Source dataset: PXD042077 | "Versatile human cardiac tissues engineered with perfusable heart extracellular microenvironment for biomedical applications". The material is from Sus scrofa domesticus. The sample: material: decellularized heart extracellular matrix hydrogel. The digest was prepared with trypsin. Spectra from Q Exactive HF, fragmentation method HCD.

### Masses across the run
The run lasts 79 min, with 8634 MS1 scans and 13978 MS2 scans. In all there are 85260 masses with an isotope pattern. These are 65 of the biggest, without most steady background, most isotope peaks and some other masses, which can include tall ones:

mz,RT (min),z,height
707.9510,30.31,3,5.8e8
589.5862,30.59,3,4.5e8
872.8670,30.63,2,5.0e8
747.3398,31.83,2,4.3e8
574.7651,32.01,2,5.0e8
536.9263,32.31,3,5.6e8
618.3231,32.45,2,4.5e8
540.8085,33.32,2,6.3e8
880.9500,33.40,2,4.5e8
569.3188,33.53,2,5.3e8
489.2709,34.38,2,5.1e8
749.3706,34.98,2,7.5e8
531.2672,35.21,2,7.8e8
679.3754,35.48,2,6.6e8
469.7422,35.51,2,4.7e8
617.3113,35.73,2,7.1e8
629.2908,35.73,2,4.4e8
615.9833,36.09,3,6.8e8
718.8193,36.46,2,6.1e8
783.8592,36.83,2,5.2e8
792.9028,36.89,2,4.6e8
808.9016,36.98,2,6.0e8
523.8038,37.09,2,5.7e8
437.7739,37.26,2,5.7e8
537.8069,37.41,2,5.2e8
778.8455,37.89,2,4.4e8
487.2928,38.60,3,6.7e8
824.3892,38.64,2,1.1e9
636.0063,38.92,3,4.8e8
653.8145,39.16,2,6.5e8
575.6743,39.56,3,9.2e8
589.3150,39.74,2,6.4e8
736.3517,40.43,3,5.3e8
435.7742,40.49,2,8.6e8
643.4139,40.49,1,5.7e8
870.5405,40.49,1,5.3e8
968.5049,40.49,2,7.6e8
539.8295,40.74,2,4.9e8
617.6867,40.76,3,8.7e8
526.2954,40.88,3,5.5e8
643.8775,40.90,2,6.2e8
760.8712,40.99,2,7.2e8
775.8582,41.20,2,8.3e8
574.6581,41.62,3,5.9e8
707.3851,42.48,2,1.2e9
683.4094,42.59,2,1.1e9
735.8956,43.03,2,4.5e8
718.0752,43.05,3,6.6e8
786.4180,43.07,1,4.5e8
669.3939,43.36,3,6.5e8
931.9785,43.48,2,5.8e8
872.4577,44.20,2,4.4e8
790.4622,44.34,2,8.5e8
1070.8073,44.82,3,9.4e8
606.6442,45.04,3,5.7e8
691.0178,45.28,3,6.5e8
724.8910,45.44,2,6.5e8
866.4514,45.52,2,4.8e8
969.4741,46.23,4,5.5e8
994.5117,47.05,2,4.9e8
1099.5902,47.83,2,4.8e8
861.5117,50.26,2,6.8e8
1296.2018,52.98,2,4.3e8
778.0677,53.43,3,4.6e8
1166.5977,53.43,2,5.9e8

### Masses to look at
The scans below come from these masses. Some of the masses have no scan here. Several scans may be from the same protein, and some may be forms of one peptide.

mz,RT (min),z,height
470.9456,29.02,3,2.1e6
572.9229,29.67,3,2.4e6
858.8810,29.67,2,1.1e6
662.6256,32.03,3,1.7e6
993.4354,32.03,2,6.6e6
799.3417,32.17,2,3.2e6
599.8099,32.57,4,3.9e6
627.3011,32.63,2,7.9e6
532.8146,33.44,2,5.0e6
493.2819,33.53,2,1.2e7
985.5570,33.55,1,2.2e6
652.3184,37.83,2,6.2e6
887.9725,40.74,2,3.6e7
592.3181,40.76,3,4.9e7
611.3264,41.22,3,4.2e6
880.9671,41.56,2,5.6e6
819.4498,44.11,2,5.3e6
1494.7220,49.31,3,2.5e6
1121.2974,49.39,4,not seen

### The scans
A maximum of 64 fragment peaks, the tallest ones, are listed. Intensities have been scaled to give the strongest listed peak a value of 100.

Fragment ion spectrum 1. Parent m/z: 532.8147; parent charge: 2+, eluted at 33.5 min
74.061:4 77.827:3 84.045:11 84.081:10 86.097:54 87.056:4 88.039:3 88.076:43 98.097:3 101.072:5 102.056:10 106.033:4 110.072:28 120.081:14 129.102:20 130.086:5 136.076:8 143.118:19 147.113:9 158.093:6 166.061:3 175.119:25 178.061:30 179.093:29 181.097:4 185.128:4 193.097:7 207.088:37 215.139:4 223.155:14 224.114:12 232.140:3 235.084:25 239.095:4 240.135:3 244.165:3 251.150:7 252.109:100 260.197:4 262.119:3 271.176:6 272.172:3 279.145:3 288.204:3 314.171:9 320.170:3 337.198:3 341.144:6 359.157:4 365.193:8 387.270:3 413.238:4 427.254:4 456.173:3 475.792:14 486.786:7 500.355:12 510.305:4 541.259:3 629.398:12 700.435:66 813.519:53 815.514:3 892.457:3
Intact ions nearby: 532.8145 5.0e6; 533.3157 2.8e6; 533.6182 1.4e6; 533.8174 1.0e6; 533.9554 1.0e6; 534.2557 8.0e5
Sequences that fit: {"(cam)-GHIAELVLR": 0.75, "GH(cam)IAELVLR": 0.10}
Localization is not certain.
Assignments under the best match:
175.119	y1
288.204	y2
387.270	y3
500.355	y4
629.398	y5
700.435	y6
813.519	y7
475.792	y8(2+)
252.109	b2
365.193	b3
158.093	y1-NH3
271.176	y2-NH3
87.056	a1
224.114	a2
337.198	a3
185.128	internal IA
223.155	internal HI-CO
251.150	internal HI
314.171	internal IAE
413.238	internal AELV
427.254	internal IAEL
84.045	immonium E-H2O
86.097	immonium L/I
102.056	immonium E
110.072	immonium H

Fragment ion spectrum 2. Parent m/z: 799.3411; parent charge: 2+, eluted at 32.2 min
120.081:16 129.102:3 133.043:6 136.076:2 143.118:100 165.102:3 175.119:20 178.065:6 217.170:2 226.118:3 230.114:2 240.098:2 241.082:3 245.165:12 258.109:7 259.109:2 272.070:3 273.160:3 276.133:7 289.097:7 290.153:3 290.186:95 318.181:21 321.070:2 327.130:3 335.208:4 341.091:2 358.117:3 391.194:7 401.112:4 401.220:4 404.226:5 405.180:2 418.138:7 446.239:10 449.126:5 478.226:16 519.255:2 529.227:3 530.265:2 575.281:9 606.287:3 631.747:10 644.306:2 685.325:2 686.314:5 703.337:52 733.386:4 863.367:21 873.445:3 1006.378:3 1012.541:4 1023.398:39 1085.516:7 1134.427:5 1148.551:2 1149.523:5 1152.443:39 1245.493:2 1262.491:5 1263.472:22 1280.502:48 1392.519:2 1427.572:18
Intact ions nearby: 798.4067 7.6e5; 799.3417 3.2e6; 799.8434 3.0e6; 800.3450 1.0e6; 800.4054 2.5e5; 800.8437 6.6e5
Sequences that fit: {"(cam)-LFQEC(cam)C(cam)PQSTDR": 0.85}
Assignments:
175.119	y1
391.194	y3
478.226	y4
606.287	y5
703.337	y6
863.367	y7
1023.398	y8
1152.443	y9
1280.502	y10
1427.572	y11
318.181	b2
446.239	b3
575.281	b4
685.325	y6-H2O
686.314	y6-NH3
1006.378	y8-NH3
1134.427	y9-H2O
1262.491	y10-H2O
1263.472	y10-NH3
631.747	y10-H2O(2+)
143.118	a1
290.186	a2
226.118	internal PQ
230.114	internal QE-CO
240.098	internal QE-H2O
258.109	internal QE
276.133	internal FQ
321.070	internal C(cam)C(cam)
405.180	internal FQE
418.138	internal QEC(cam)
529.227	internal PQSTD
120.081	immonium F
133.043	immonium C(cam)

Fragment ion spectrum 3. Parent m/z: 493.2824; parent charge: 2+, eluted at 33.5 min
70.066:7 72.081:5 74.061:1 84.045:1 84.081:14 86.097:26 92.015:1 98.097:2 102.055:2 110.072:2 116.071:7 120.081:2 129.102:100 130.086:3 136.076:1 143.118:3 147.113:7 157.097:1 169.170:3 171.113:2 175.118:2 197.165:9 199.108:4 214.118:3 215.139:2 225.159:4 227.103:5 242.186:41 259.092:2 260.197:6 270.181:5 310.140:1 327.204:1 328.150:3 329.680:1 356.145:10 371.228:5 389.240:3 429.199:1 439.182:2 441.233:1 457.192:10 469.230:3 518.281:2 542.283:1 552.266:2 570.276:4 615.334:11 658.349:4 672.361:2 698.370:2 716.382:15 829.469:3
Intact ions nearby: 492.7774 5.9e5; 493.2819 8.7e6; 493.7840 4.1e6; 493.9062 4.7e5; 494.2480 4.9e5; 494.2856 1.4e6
Sequences that fit: {"EEPIKEIK": 0.98}
Assignments:
147.113	y1
260.197	y2
389.240	y3
259.092	b2
356.145	b3
469.230	b4
129.102	y1-H2O
130.086	y1-NH3
242.186	y2-H2O
371.228	y3-H2O
102.055	a1
328.150	a3
441.233	a4
70.066	immonium P
84.045	immonium E-H2O
84.081	immonium K-NH3
86.097	immonium L/I

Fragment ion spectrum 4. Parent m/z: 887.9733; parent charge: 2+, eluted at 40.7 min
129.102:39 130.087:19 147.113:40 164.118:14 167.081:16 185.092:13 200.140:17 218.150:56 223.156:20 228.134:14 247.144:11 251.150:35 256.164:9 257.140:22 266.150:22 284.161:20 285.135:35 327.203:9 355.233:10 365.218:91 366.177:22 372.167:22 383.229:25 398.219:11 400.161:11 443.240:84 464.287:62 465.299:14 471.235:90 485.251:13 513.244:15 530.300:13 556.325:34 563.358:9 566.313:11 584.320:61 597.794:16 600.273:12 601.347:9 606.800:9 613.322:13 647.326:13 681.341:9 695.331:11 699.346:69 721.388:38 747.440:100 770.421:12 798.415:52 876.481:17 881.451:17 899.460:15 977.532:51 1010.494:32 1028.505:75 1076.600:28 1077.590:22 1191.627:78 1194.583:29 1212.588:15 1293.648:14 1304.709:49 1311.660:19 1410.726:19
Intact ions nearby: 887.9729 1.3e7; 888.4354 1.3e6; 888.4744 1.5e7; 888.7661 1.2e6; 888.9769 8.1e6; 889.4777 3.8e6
Sequences that fit: {"VSFHLDVTEPSVVFAK": 0.99}
Assignments:
147.113	y1
218.150	y2
365.218	y3
464.287	y4
563.358	y5
747.440	y7
876.481	y8
977.532	y9
1076.600	y10
1191.627	y11
1304.709	y12
721.388	y13(2+)
471.235	b4
584.320	b5
699.346	b6
798.415	b7
899.460	b8
1028.505	b9
1212.588	b11
606.800	b11(2+)
1311.660	b12
1410.726	b13
129.102	y1-H2O
130.087	y1-NH3
200.140	y2-H2O
566.313	b5-H2O
681.341	b6-H2O
881.451	b8-H2O
1010.494	b9-H2O
1194.583	b11-H2O
597.794	b11-H2O(2+)
1293.648	b12-H2O
647.326	b12-H2O(2+)
443.240	a4
556.325	a5
770.421	a7
167.081	internal PS-H2O
185.092	internal PS
223.156	internal HL-CO
247.144	internal VF
251.150	internal HL
257.140	internal FH-CO
266.150	internal PSV-H2O
284.161	internal PSV
285.135	internal FH
366.177	internal HLD
372.167	internal SFH
383.229	internal PSVV
398.219	internal FHL
485.251	internal SFHL
513.244	internal FHLD
530.300	internal PSVVF

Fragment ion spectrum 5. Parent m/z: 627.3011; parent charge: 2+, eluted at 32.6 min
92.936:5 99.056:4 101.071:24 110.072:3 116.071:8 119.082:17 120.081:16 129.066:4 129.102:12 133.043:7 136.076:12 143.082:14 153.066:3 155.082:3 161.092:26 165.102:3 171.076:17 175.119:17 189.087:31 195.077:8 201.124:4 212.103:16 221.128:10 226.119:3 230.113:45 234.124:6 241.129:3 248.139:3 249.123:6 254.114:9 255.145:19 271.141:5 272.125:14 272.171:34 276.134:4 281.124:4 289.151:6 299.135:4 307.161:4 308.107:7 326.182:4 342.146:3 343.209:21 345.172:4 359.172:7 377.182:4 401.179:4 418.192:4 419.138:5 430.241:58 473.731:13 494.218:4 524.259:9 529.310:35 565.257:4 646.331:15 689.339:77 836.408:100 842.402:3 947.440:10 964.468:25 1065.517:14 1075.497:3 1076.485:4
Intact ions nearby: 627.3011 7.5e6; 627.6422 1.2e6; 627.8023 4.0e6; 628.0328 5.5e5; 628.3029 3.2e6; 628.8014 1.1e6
Sequences that fit: {"TSTQFC(cam)VSAPR": 0.99}
Assignments:
175.119	y1
272.171	y2
343.209	y3
430.241	y4
529.310	y5
689.339	y6
345.172	y6(2+)
836.408	y7
964.468	y8
1065.517	y9
189.087	b2
418.192	b4
565.257	b5
255.145	y2-NH3
326.182	y3-NH3
947.440	y8-NH3
473.731	y8-H2O(2+)
524.259	y9-H2O(2+)
171.076	b2-H2O
272.125	b3-H2O
161.092	a2
212.103	internal TQ-H2O
230.113	internal TQ
248.139	internal QF-CO
276.134	internal QF
308.107	internal FC(cam)
359.172	internal TQF-H2O
377.182	internal TQF
101.071	immonium Q
120.081	immonium F
133.043	immonium C(cam)

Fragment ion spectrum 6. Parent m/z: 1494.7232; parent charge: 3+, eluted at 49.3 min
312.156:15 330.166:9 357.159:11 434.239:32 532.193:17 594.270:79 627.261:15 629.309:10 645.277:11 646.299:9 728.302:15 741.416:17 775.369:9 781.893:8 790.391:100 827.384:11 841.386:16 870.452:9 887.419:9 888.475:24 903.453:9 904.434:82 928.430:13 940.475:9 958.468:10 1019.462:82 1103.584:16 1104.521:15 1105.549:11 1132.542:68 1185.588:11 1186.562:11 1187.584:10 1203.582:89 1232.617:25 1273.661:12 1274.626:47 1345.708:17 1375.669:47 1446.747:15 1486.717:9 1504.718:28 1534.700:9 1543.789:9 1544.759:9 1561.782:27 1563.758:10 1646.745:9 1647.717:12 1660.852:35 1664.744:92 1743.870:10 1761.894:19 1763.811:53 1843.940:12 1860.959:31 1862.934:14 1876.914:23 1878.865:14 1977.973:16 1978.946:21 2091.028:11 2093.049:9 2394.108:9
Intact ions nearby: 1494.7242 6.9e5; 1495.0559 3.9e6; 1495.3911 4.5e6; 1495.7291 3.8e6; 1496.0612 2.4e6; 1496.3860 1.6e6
Sequences that fit: {"VTEKPSVFSQELTDVTVTEGEDLTLVC(cam)ETAALDNPVC(cam)WTK": 0.99}
Assignments:
434.239	y3
594.270	y4
790.391	y6
904.434	y7
1019.462	y8
1132.542	y9
1203.582	y10
1274.626	y11
1375.669	y12
1504.718	y13
1664.744	y14
1763.811	y15
1876.914	y16
330.166	b3
741.416	b7
888.475	b8
1103.584	b10
1232.617	b11
1345.708	b12
1446.747	b13
1561.782	b14
1660.852	b15
1761.894	b16
1860.959	b17
2091.028	b19
887.419	y7-NH3
1185.588	y10-H2O
1186.562	y10-NH3
629.309	y11-NH3(2+)
1486.717	y13-H2O
1646.745	y14-H2O
1647.717	y14-NH3
312.156	b3-H2O
1544.759	b14-NH3
1743.870	b16-H2O
1843.940	b17-NH3
1187.584	b22-H2O(2+)
357.159	internal PVC(cam)

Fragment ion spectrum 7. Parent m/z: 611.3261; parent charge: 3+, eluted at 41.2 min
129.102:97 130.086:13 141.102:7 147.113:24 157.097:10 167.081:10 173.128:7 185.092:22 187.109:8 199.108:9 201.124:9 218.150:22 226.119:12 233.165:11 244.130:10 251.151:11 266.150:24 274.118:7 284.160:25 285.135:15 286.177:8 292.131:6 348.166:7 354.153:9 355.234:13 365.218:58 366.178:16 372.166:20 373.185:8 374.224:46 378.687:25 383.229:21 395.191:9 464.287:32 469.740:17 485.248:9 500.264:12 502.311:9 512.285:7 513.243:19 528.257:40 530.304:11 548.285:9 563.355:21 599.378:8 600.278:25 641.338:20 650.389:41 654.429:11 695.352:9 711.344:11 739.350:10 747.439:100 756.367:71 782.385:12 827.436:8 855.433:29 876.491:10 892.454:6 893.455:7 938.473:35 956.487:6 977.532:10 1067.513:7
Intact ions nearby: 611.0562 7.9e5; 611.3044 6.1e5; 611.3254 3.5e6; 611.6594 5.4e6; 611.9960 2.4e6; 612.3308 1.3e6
Against scan 4, the neutral mass is about 57.02 Da heavier. The peaks in common include that scan's y1, y2, y3, y4, y5, y7, y8 and y9. Moved by the same mass: that scan's b4 to 528.257, b5 to 641.338, b6 to 756.367, b7 to 855.433, b8 to 956.487.
Sequences that fit: {"(cam)-VSFHLDVTEPSVVFAK": 0.85}
Assignments:
147.113	y1
218.150	y2
365.218	y3
464.287	y4
563.355	y5
650.389	y6
747.439	y7
374.224	y7(2+)
876.491	y8
977.532	y9
157.097	b1
244.130	b2
528.257	b4
641.338	b5
756.367	b6
378.687	b6(2+)
855.433	b7
956.487	b8
130.086	y1-NH3
201.124	y2-NH3
226.119	b2-H2O
373.185	b3-H2O
938.473	b8-H2O
469.740	b8-H2O(2+)
1067.513	b9-H2O
129.102	a1
500.264	a4
827.436	a7
167.081	internal PS-H2O
185.092	internal PS
187.109	internal SV
251.151	internal HL
266.150	internal PSV-H2O
284.160	internal PSV
285.135	internal FH
286.177	internal SVV
354.153	internal SFH-H2O
366.178	internal HLD
372.166	internal SFH
383.229	internal PSVV
485.248	internal SFHL
513.243	internal FHLD

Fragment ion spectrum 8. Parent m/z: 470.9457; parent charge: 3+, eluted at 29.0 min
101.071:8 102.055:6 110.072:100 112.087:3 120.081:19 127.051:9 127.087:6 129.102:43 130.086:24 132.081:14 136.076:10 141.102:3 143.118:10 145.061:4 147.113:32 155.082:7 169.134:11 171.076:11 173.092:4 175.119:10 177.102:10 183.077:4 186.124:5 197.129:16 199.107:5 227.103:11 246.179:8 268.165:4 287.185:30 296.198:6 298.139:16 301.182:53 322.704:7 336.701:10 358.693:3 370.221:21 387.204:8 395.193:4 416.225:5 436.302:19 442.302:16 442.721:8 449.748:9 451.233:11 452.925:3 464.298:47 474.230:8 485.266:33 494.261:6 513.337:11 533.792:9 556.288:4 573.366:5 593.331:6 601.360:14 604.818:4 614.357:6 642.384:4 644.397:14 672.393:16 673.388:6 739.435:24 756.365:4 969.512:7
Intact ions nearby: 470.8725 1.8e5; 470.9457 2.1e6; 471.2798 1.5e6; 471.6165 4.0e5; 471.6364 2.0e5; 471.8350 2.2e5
Sequences that fit: {"RPPLHAPEAPVVK": 0.99}
Assignments:
147.113	y1
246.179	y2
442.302	y4
513.337	y5
642.384	y6
739.435	y7
370.221	y7(2+)
464.298	b4
601.360	b5
301.182	b5(2+)
672.393	b6
336.701	b6(2+)
449.748	b8(2+)
485.266	b9(2+)
533.792	b10(2+)
129.102	y1-H2O
130.086	y1-NH3
436.302	a4
573.366	a5
644.397	a6
169.134	internal PV-CO
197.129	internal PV
199.107	internal PE-CO
227.103	internal PE
268.165	internal APV
296.198	internal PVV
298.139	internal APE
395.193	internal PEAP
494.261	internal PEAPV
593.331	internal PEAPVV
102.055	immonium E
110.072	immonium H
112.087	immonium R-NH3

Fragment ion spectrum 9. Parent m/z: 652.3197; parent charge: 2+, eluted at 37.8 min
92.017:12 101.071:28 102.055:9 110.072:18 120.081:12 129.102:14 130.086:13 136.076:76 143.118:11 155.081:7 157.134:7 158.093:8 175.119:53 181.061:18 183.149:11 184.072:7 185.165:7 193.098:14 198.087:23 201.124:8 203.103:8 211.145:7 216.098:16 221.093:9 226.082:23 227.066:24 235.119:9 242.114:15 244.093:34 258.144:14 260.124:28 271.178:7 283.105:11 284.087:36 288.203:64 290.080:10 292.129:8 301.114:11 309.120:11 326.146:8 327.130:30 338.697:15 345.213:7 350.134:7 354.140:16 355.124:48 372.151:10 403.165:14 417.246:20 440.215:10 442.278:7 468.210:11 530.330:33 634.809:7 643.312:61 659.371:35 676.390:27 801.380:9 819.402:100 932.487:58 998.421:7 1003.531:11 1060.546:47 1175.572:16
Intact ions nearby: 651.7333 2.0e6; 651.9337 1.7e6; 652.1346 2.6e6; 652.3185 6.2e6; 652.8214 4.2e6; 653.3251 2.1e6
Sequences that fit: {"QDGALC(cam)ELEIR": 0.99}
Assignments:
175.119	y1
288.203	y2
417.246	y3
530.330	y4
659.371	y5
819.402	y6
932.487	y7
1003.531	y8
1060.546	y9
1175.572	y10
244.093	b2
301.114	b3
372.151	b4
158.093	y1-NH3
271.178	y2-NH3
226.082	b2-H2O
227.066	b2-NH3
283.105	b3-H2O
284.087	b3-NH3
354.140	b4-H2O
355.124	b4-NH3
468.210	b5-NH3
998.421	b9-H2O
101.071	a1
216.098	a2
643.312	p-H2O(2+)
290.080	internal C(cam)E
403.165	internal LC(cam)E
102.055	immonium E

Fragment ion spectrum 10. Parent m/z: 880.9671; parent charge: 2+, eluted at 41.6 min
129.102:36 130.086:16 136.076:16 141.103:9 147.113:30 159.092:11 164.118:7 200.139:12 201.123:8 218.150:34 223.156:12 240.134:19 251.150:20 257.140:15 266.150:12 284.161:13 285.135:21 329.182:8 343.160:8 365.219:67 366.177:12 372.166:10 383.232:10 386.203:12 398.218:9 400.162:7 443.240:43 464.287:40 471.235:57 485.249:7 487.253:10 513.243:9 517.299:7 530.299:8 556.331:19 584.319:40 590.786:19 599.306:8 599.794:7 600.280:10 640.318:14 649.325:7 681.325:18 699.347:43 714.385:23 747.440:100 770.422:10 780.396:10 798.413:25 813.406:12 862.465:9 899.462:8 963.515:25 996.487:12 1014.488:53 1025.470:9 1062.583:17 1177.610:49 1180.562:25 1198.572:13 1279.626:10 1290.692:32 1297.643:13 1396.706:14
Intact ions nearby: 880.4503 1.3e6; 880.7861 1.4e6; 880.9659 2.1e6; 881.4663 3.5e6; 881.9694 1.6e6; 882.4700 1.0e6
Sequences that fit: {"VSFHLDVTDPSVVFAK": 0.99}
Assignments:
147.113	y1
218.150	y2
365.219	y3
464.287	y4
747.440	y7
862.465	y8
963.515	y9
1062.583	y10
1177.610	y11
1290.692	y12
714.385	y13(2+)
471.235	b4
584.319	b5
699.347	b6
798.413	b7
899.462	b8
1014.488	b9
1198.572	b11
599.794	b11(2+)
1297.643	b12
649.325	b12(2+)
1396.706	b13
129.102	y1-H2O
130.086	y1-NH3
200.139	y2-H2O
201.123	y2-NH3
996.487	b9-H2O
1180.562	b11-H2O
590.786	b11-H2O(2+)
1279.626	b12-H2O
640.318	b12-H2O(2+)
443.240	a4
770.422	a7
223.156	internal HL-CO
251.150	internal HL
257.140	internal FH-CO
266.150	internal PSV-H2O
284.161	internal PSV
285.135	internal FH
366.177	internal HLD
372.166	internal SFH
383.232	internal PSVV
398.218	internal FHL
485.249	internal SFHL
513.243	internal FHLD
530.299	internal PSVVF

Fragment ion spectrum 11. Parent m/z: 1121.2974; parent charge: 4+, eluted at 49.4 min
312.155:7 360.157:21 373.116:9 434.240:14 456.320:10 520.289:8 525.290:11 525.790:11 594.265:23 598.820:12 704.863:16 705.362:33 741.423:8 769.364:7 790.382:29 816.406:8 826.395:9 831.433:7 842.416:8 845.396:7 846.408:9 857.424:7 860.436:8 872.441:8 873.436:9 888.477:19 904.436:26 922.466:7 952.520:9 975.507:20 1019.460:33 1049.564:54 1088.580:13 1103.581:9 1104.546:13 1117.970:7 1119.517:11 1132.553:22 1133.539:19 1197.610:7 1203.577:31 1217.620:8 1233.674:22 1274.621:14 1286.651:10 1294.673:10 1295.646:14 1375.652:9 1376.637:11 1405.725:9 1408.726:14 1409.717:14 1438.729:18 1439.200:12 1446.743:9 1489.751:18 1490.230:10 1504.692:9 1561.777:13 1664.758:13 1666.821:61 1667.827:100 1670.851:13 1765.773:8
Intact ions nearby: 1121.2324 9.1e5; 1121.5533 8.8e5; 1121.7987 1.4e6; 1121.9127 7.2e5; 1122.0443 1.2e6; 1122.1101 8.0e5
The same neutral mass as scan 6, in a different charge state and at about the same time. Shared peaks include that scan's y7, y8, y9, y10, y11, y12, y13 and y14.
Sequences that fit: {"VTEKPSVFSQELTDVTVTEGEDLTLVC(cam)ETAALDNPVC(cam)WTK": 0.90}
Assignments:
434.240	y3
594.265	y4
790.382	y6
904.436	y7
1019.460	y8
1132.553	y9
1203.577	y10
1274.621	y11
1375.652	y12
1504.692	y13
1664.758	y14
741.423	b7
888.477	b8
975.507	b9
1103.581	b10
1446.743	b13
1561.777	b14
1409.717	b26(2+)
1489.751	b27(2+)
312.155	b3-H2O
872.441	b16-H2O(2+)
922.466	b17-NH3(2+)
1666.821	b31-H2O(2+)

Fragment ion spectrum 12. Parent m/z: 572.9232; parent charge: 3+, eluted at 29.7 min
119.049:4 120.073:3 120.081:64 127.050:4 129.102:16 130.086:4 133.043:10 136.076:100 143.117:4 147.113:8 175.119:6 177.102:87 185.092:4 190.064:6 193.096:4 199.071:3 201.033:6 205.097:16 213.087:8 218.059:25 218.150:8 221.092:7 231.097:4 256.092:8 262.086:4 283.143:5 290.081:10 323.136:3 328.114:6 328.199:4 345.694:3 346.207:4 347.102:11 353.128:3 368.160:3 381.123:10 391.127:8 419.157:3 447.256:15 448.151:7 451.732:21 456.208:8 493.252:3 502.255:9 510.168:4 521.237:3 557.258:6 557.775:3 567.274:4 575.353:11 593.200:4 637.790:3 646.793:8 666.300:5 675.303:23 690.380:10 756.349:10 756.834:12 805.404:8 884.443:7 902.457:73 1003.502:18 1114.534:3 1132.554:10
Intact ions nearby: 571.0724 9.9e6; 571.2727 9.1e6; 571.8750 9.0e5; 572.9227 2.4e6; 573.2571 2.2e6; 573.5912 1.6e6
Sequences that fit: {"GFYGC(cam)ETPDDKTQAK": 0.99}
Assignments:
147.113	y1
218.150	y2
346.207	y3
447.256	y4
575.353	y5
690.380	y6
345.694	y6(2+)
805.404	y7
902.457	y8
451.732	y8(2+)
1003.502	y9
502.255	y9(2+)
1132.554	y10
646.793	y11(2+)
675.303	y12(2+)
756.834	y13(2+)
205.097	b2
368.160	b3
129.102	y1-H2O
130.086	y1-NH3
328.199	y3-H2O
884.443	y8-H2O
493.252	y9-H2O(2+)
1114.534	y10-H2O
557.775	y10-H2O(2+)
637.790	y11-H2O(2+)
666.300	y12-H2O(2+)
177.102	a2
185.092	internal PD-CO
190.064	internal GC(cam)-CO
193.096	internal YG-CO
213.087	internal PD
218.059	internal GC(cam)
221.092	internal YG
231.097	internal ET
262.086	internal C(cam)E-CO
290.081	internal C(cam)E
328.114	internal PDD
347.102	internal GC(cam)E
381.123	internal YGC(cam)
391.127	internal C(cam)ET
448.151	internal GC(cam)ET
456.208	internal PDDK
510.168	internal YGC(cam)E
557.258	internal PDDKT
120.081	immonium F
133.043	immonium C(cam)
136.076	immonium Y

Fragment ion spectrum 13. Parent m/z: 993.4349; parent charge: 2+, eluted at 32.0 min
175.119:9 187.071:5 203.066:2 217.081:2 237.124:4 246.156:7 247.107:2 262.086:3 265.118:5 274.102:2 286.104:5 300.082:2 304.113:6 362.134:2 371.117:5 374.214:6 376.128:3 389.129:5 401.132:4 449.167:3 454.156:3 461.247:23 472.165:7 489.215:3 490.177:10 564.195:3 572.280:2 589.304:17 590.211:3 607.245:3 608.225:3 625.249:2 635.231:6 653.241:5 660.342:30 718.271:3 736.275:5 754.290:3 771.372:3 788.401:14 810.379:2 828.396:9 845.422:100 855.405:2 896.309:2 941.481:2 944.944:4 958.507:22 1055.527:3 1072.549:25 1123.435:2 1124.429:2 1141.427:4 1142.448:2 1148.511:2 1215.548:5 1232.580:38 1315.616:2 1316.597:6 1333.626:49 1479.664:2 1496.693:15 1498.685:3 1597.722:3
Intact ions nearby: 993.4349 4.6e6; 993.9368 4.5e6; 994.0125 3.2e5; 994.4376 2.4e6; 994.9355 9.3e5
Sequences that fit: {"ADSDTYTC(cam)NIGQAQSQAR": 0.99}
Assignments:
175.119	y1
246.156	y2
374.214	y3
461.247	y4
589.304	y5
660.342	y6
788.401	y7
845.422	y8
958.507	y9
1072.549	y10
1232.580	y11
1333.626	y12
1496.693	y13
187.071	b2
274.102	b3
389.129	b4
490.177	b5
653.241	b6
754.290	b7
572.280	y5-NH3
771.372	y7-NH3
828.396	y8-NH3
941.481	y9-NH3
1055.527	y10-NH3
1215.548	y11-NH3
1315.616	y12-H2O
1316.597	y12-NH3
1479.664	y13-NH3
371.117	b4-H2O
472.165	b5-H2O
635.231	b6-H2O
736.275	b7-H2O
896.309	b8-H2O
1123.435	b10-H2O
1124.429	b10-NH3
625.249	a6
203.066	internal DS
217.081	internal DT
237.124	internal TY-CO
247.107	internal TY-H2O
262.086	internal TC(cam)
265.118	internal TY
286.104	internal SDT-H2O
304.113	internal SDT
376.128	internal TC(cam)N
489.215	internal TC(cam)NI

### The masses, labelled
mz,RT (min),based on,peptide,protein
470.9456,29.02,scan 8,RPPLHAPEAPVVK,non-specific serine/threonine protein kinase (A0A8D1NFF7)
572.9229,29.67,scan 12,GFYGC(cam)ETPDDKTQAK,non-specific serine/threonine protein kinase (A0A8D1NFF7)
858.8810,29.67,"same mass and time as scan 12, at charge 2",GFYGC(cam)ETPDDKTQAK,non-specific serine/threonine protein kinase (A0A8D1NFF7)
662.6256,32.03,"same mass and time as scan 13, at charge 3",ADSDTYTC(cam)NIGQAQSQAR,non-specific serine/threonine protein kinase (A0A8D1NFF7)
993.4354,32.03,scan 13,ADSDTYTC(cam)NIGQAQSQAR,non-specific serine/threonine protein kinase (A0A8D1NFF7)
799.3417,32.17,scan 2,(cam)-LFQEC(cam)C(cam)PQSTDR,HNRNPK
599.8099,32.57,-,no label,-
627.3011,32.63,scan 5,TSTQFC(cam)VSAPR,non-specific serine/threonine protein kinase (A0A8D1NFF7)
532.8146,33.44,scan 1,(cam)-GHIAELVLR (site uncertain),non-specific serine/threonine protein kinase (A0A8D1NFF7)
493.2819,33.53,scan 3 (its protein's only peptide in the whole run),EEPIKEIK,Transcription elongation regulator 1 (A0A4X1SY11) (rests on one peptide)
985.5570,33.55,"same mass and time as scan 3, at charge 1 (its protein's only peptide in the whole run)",EEPIKEIK,Transcription elongation regulator 1 (A0A4X1SY11) (rests on one peptide)
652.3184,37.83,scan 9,QDGALC(cam)ELEIR,non-specific serine/threonine protein kinase (A0A8D1NFF7)
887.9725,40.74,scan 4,VSFHLDVTEPSVVFAK,non-specific serine/threonine protein kinase (A0A8D1NFF7)
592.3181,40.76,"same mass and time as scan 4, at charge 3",VSFHLDVTEPSVVFAK,non-specific serine/threonine protein kinase (A0A8D1NFF7)
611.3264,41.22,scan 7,(cam)-VSFHLDVTEPSVVFAK,non-specific serine/threonine protein kinase (A0A8D1NFF7)
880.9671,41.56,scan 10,VSFHLDVTDPSVVFAK,a variant or close relative of non-specific serine/threonine protein kinase (A0A8D1NFF7)
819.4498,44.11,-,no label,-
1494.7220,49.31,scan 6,VTEKPSVFSQELTDVTVTEGEDLTLVC(cam)ETAALDNPVC(cam)WTK,non-specific serine/threonine protein kinase (A0A8D1NFF7)
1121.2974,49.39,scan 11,VTEKPSVFSQELTDVTVTEGEDLTLVC(cam)ETAALDNPVC(cam)WTK,non-specific serine/threonine protein kinase (A0A8D1NFF7)

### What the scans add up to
- Scans 1, 4, 5, 6, 7, 8, 9, 10, 11, 12 and 13: 9 peptides of non-specific serine/threonine protein kinase (A0A8D1NFF7) or of its close relatives.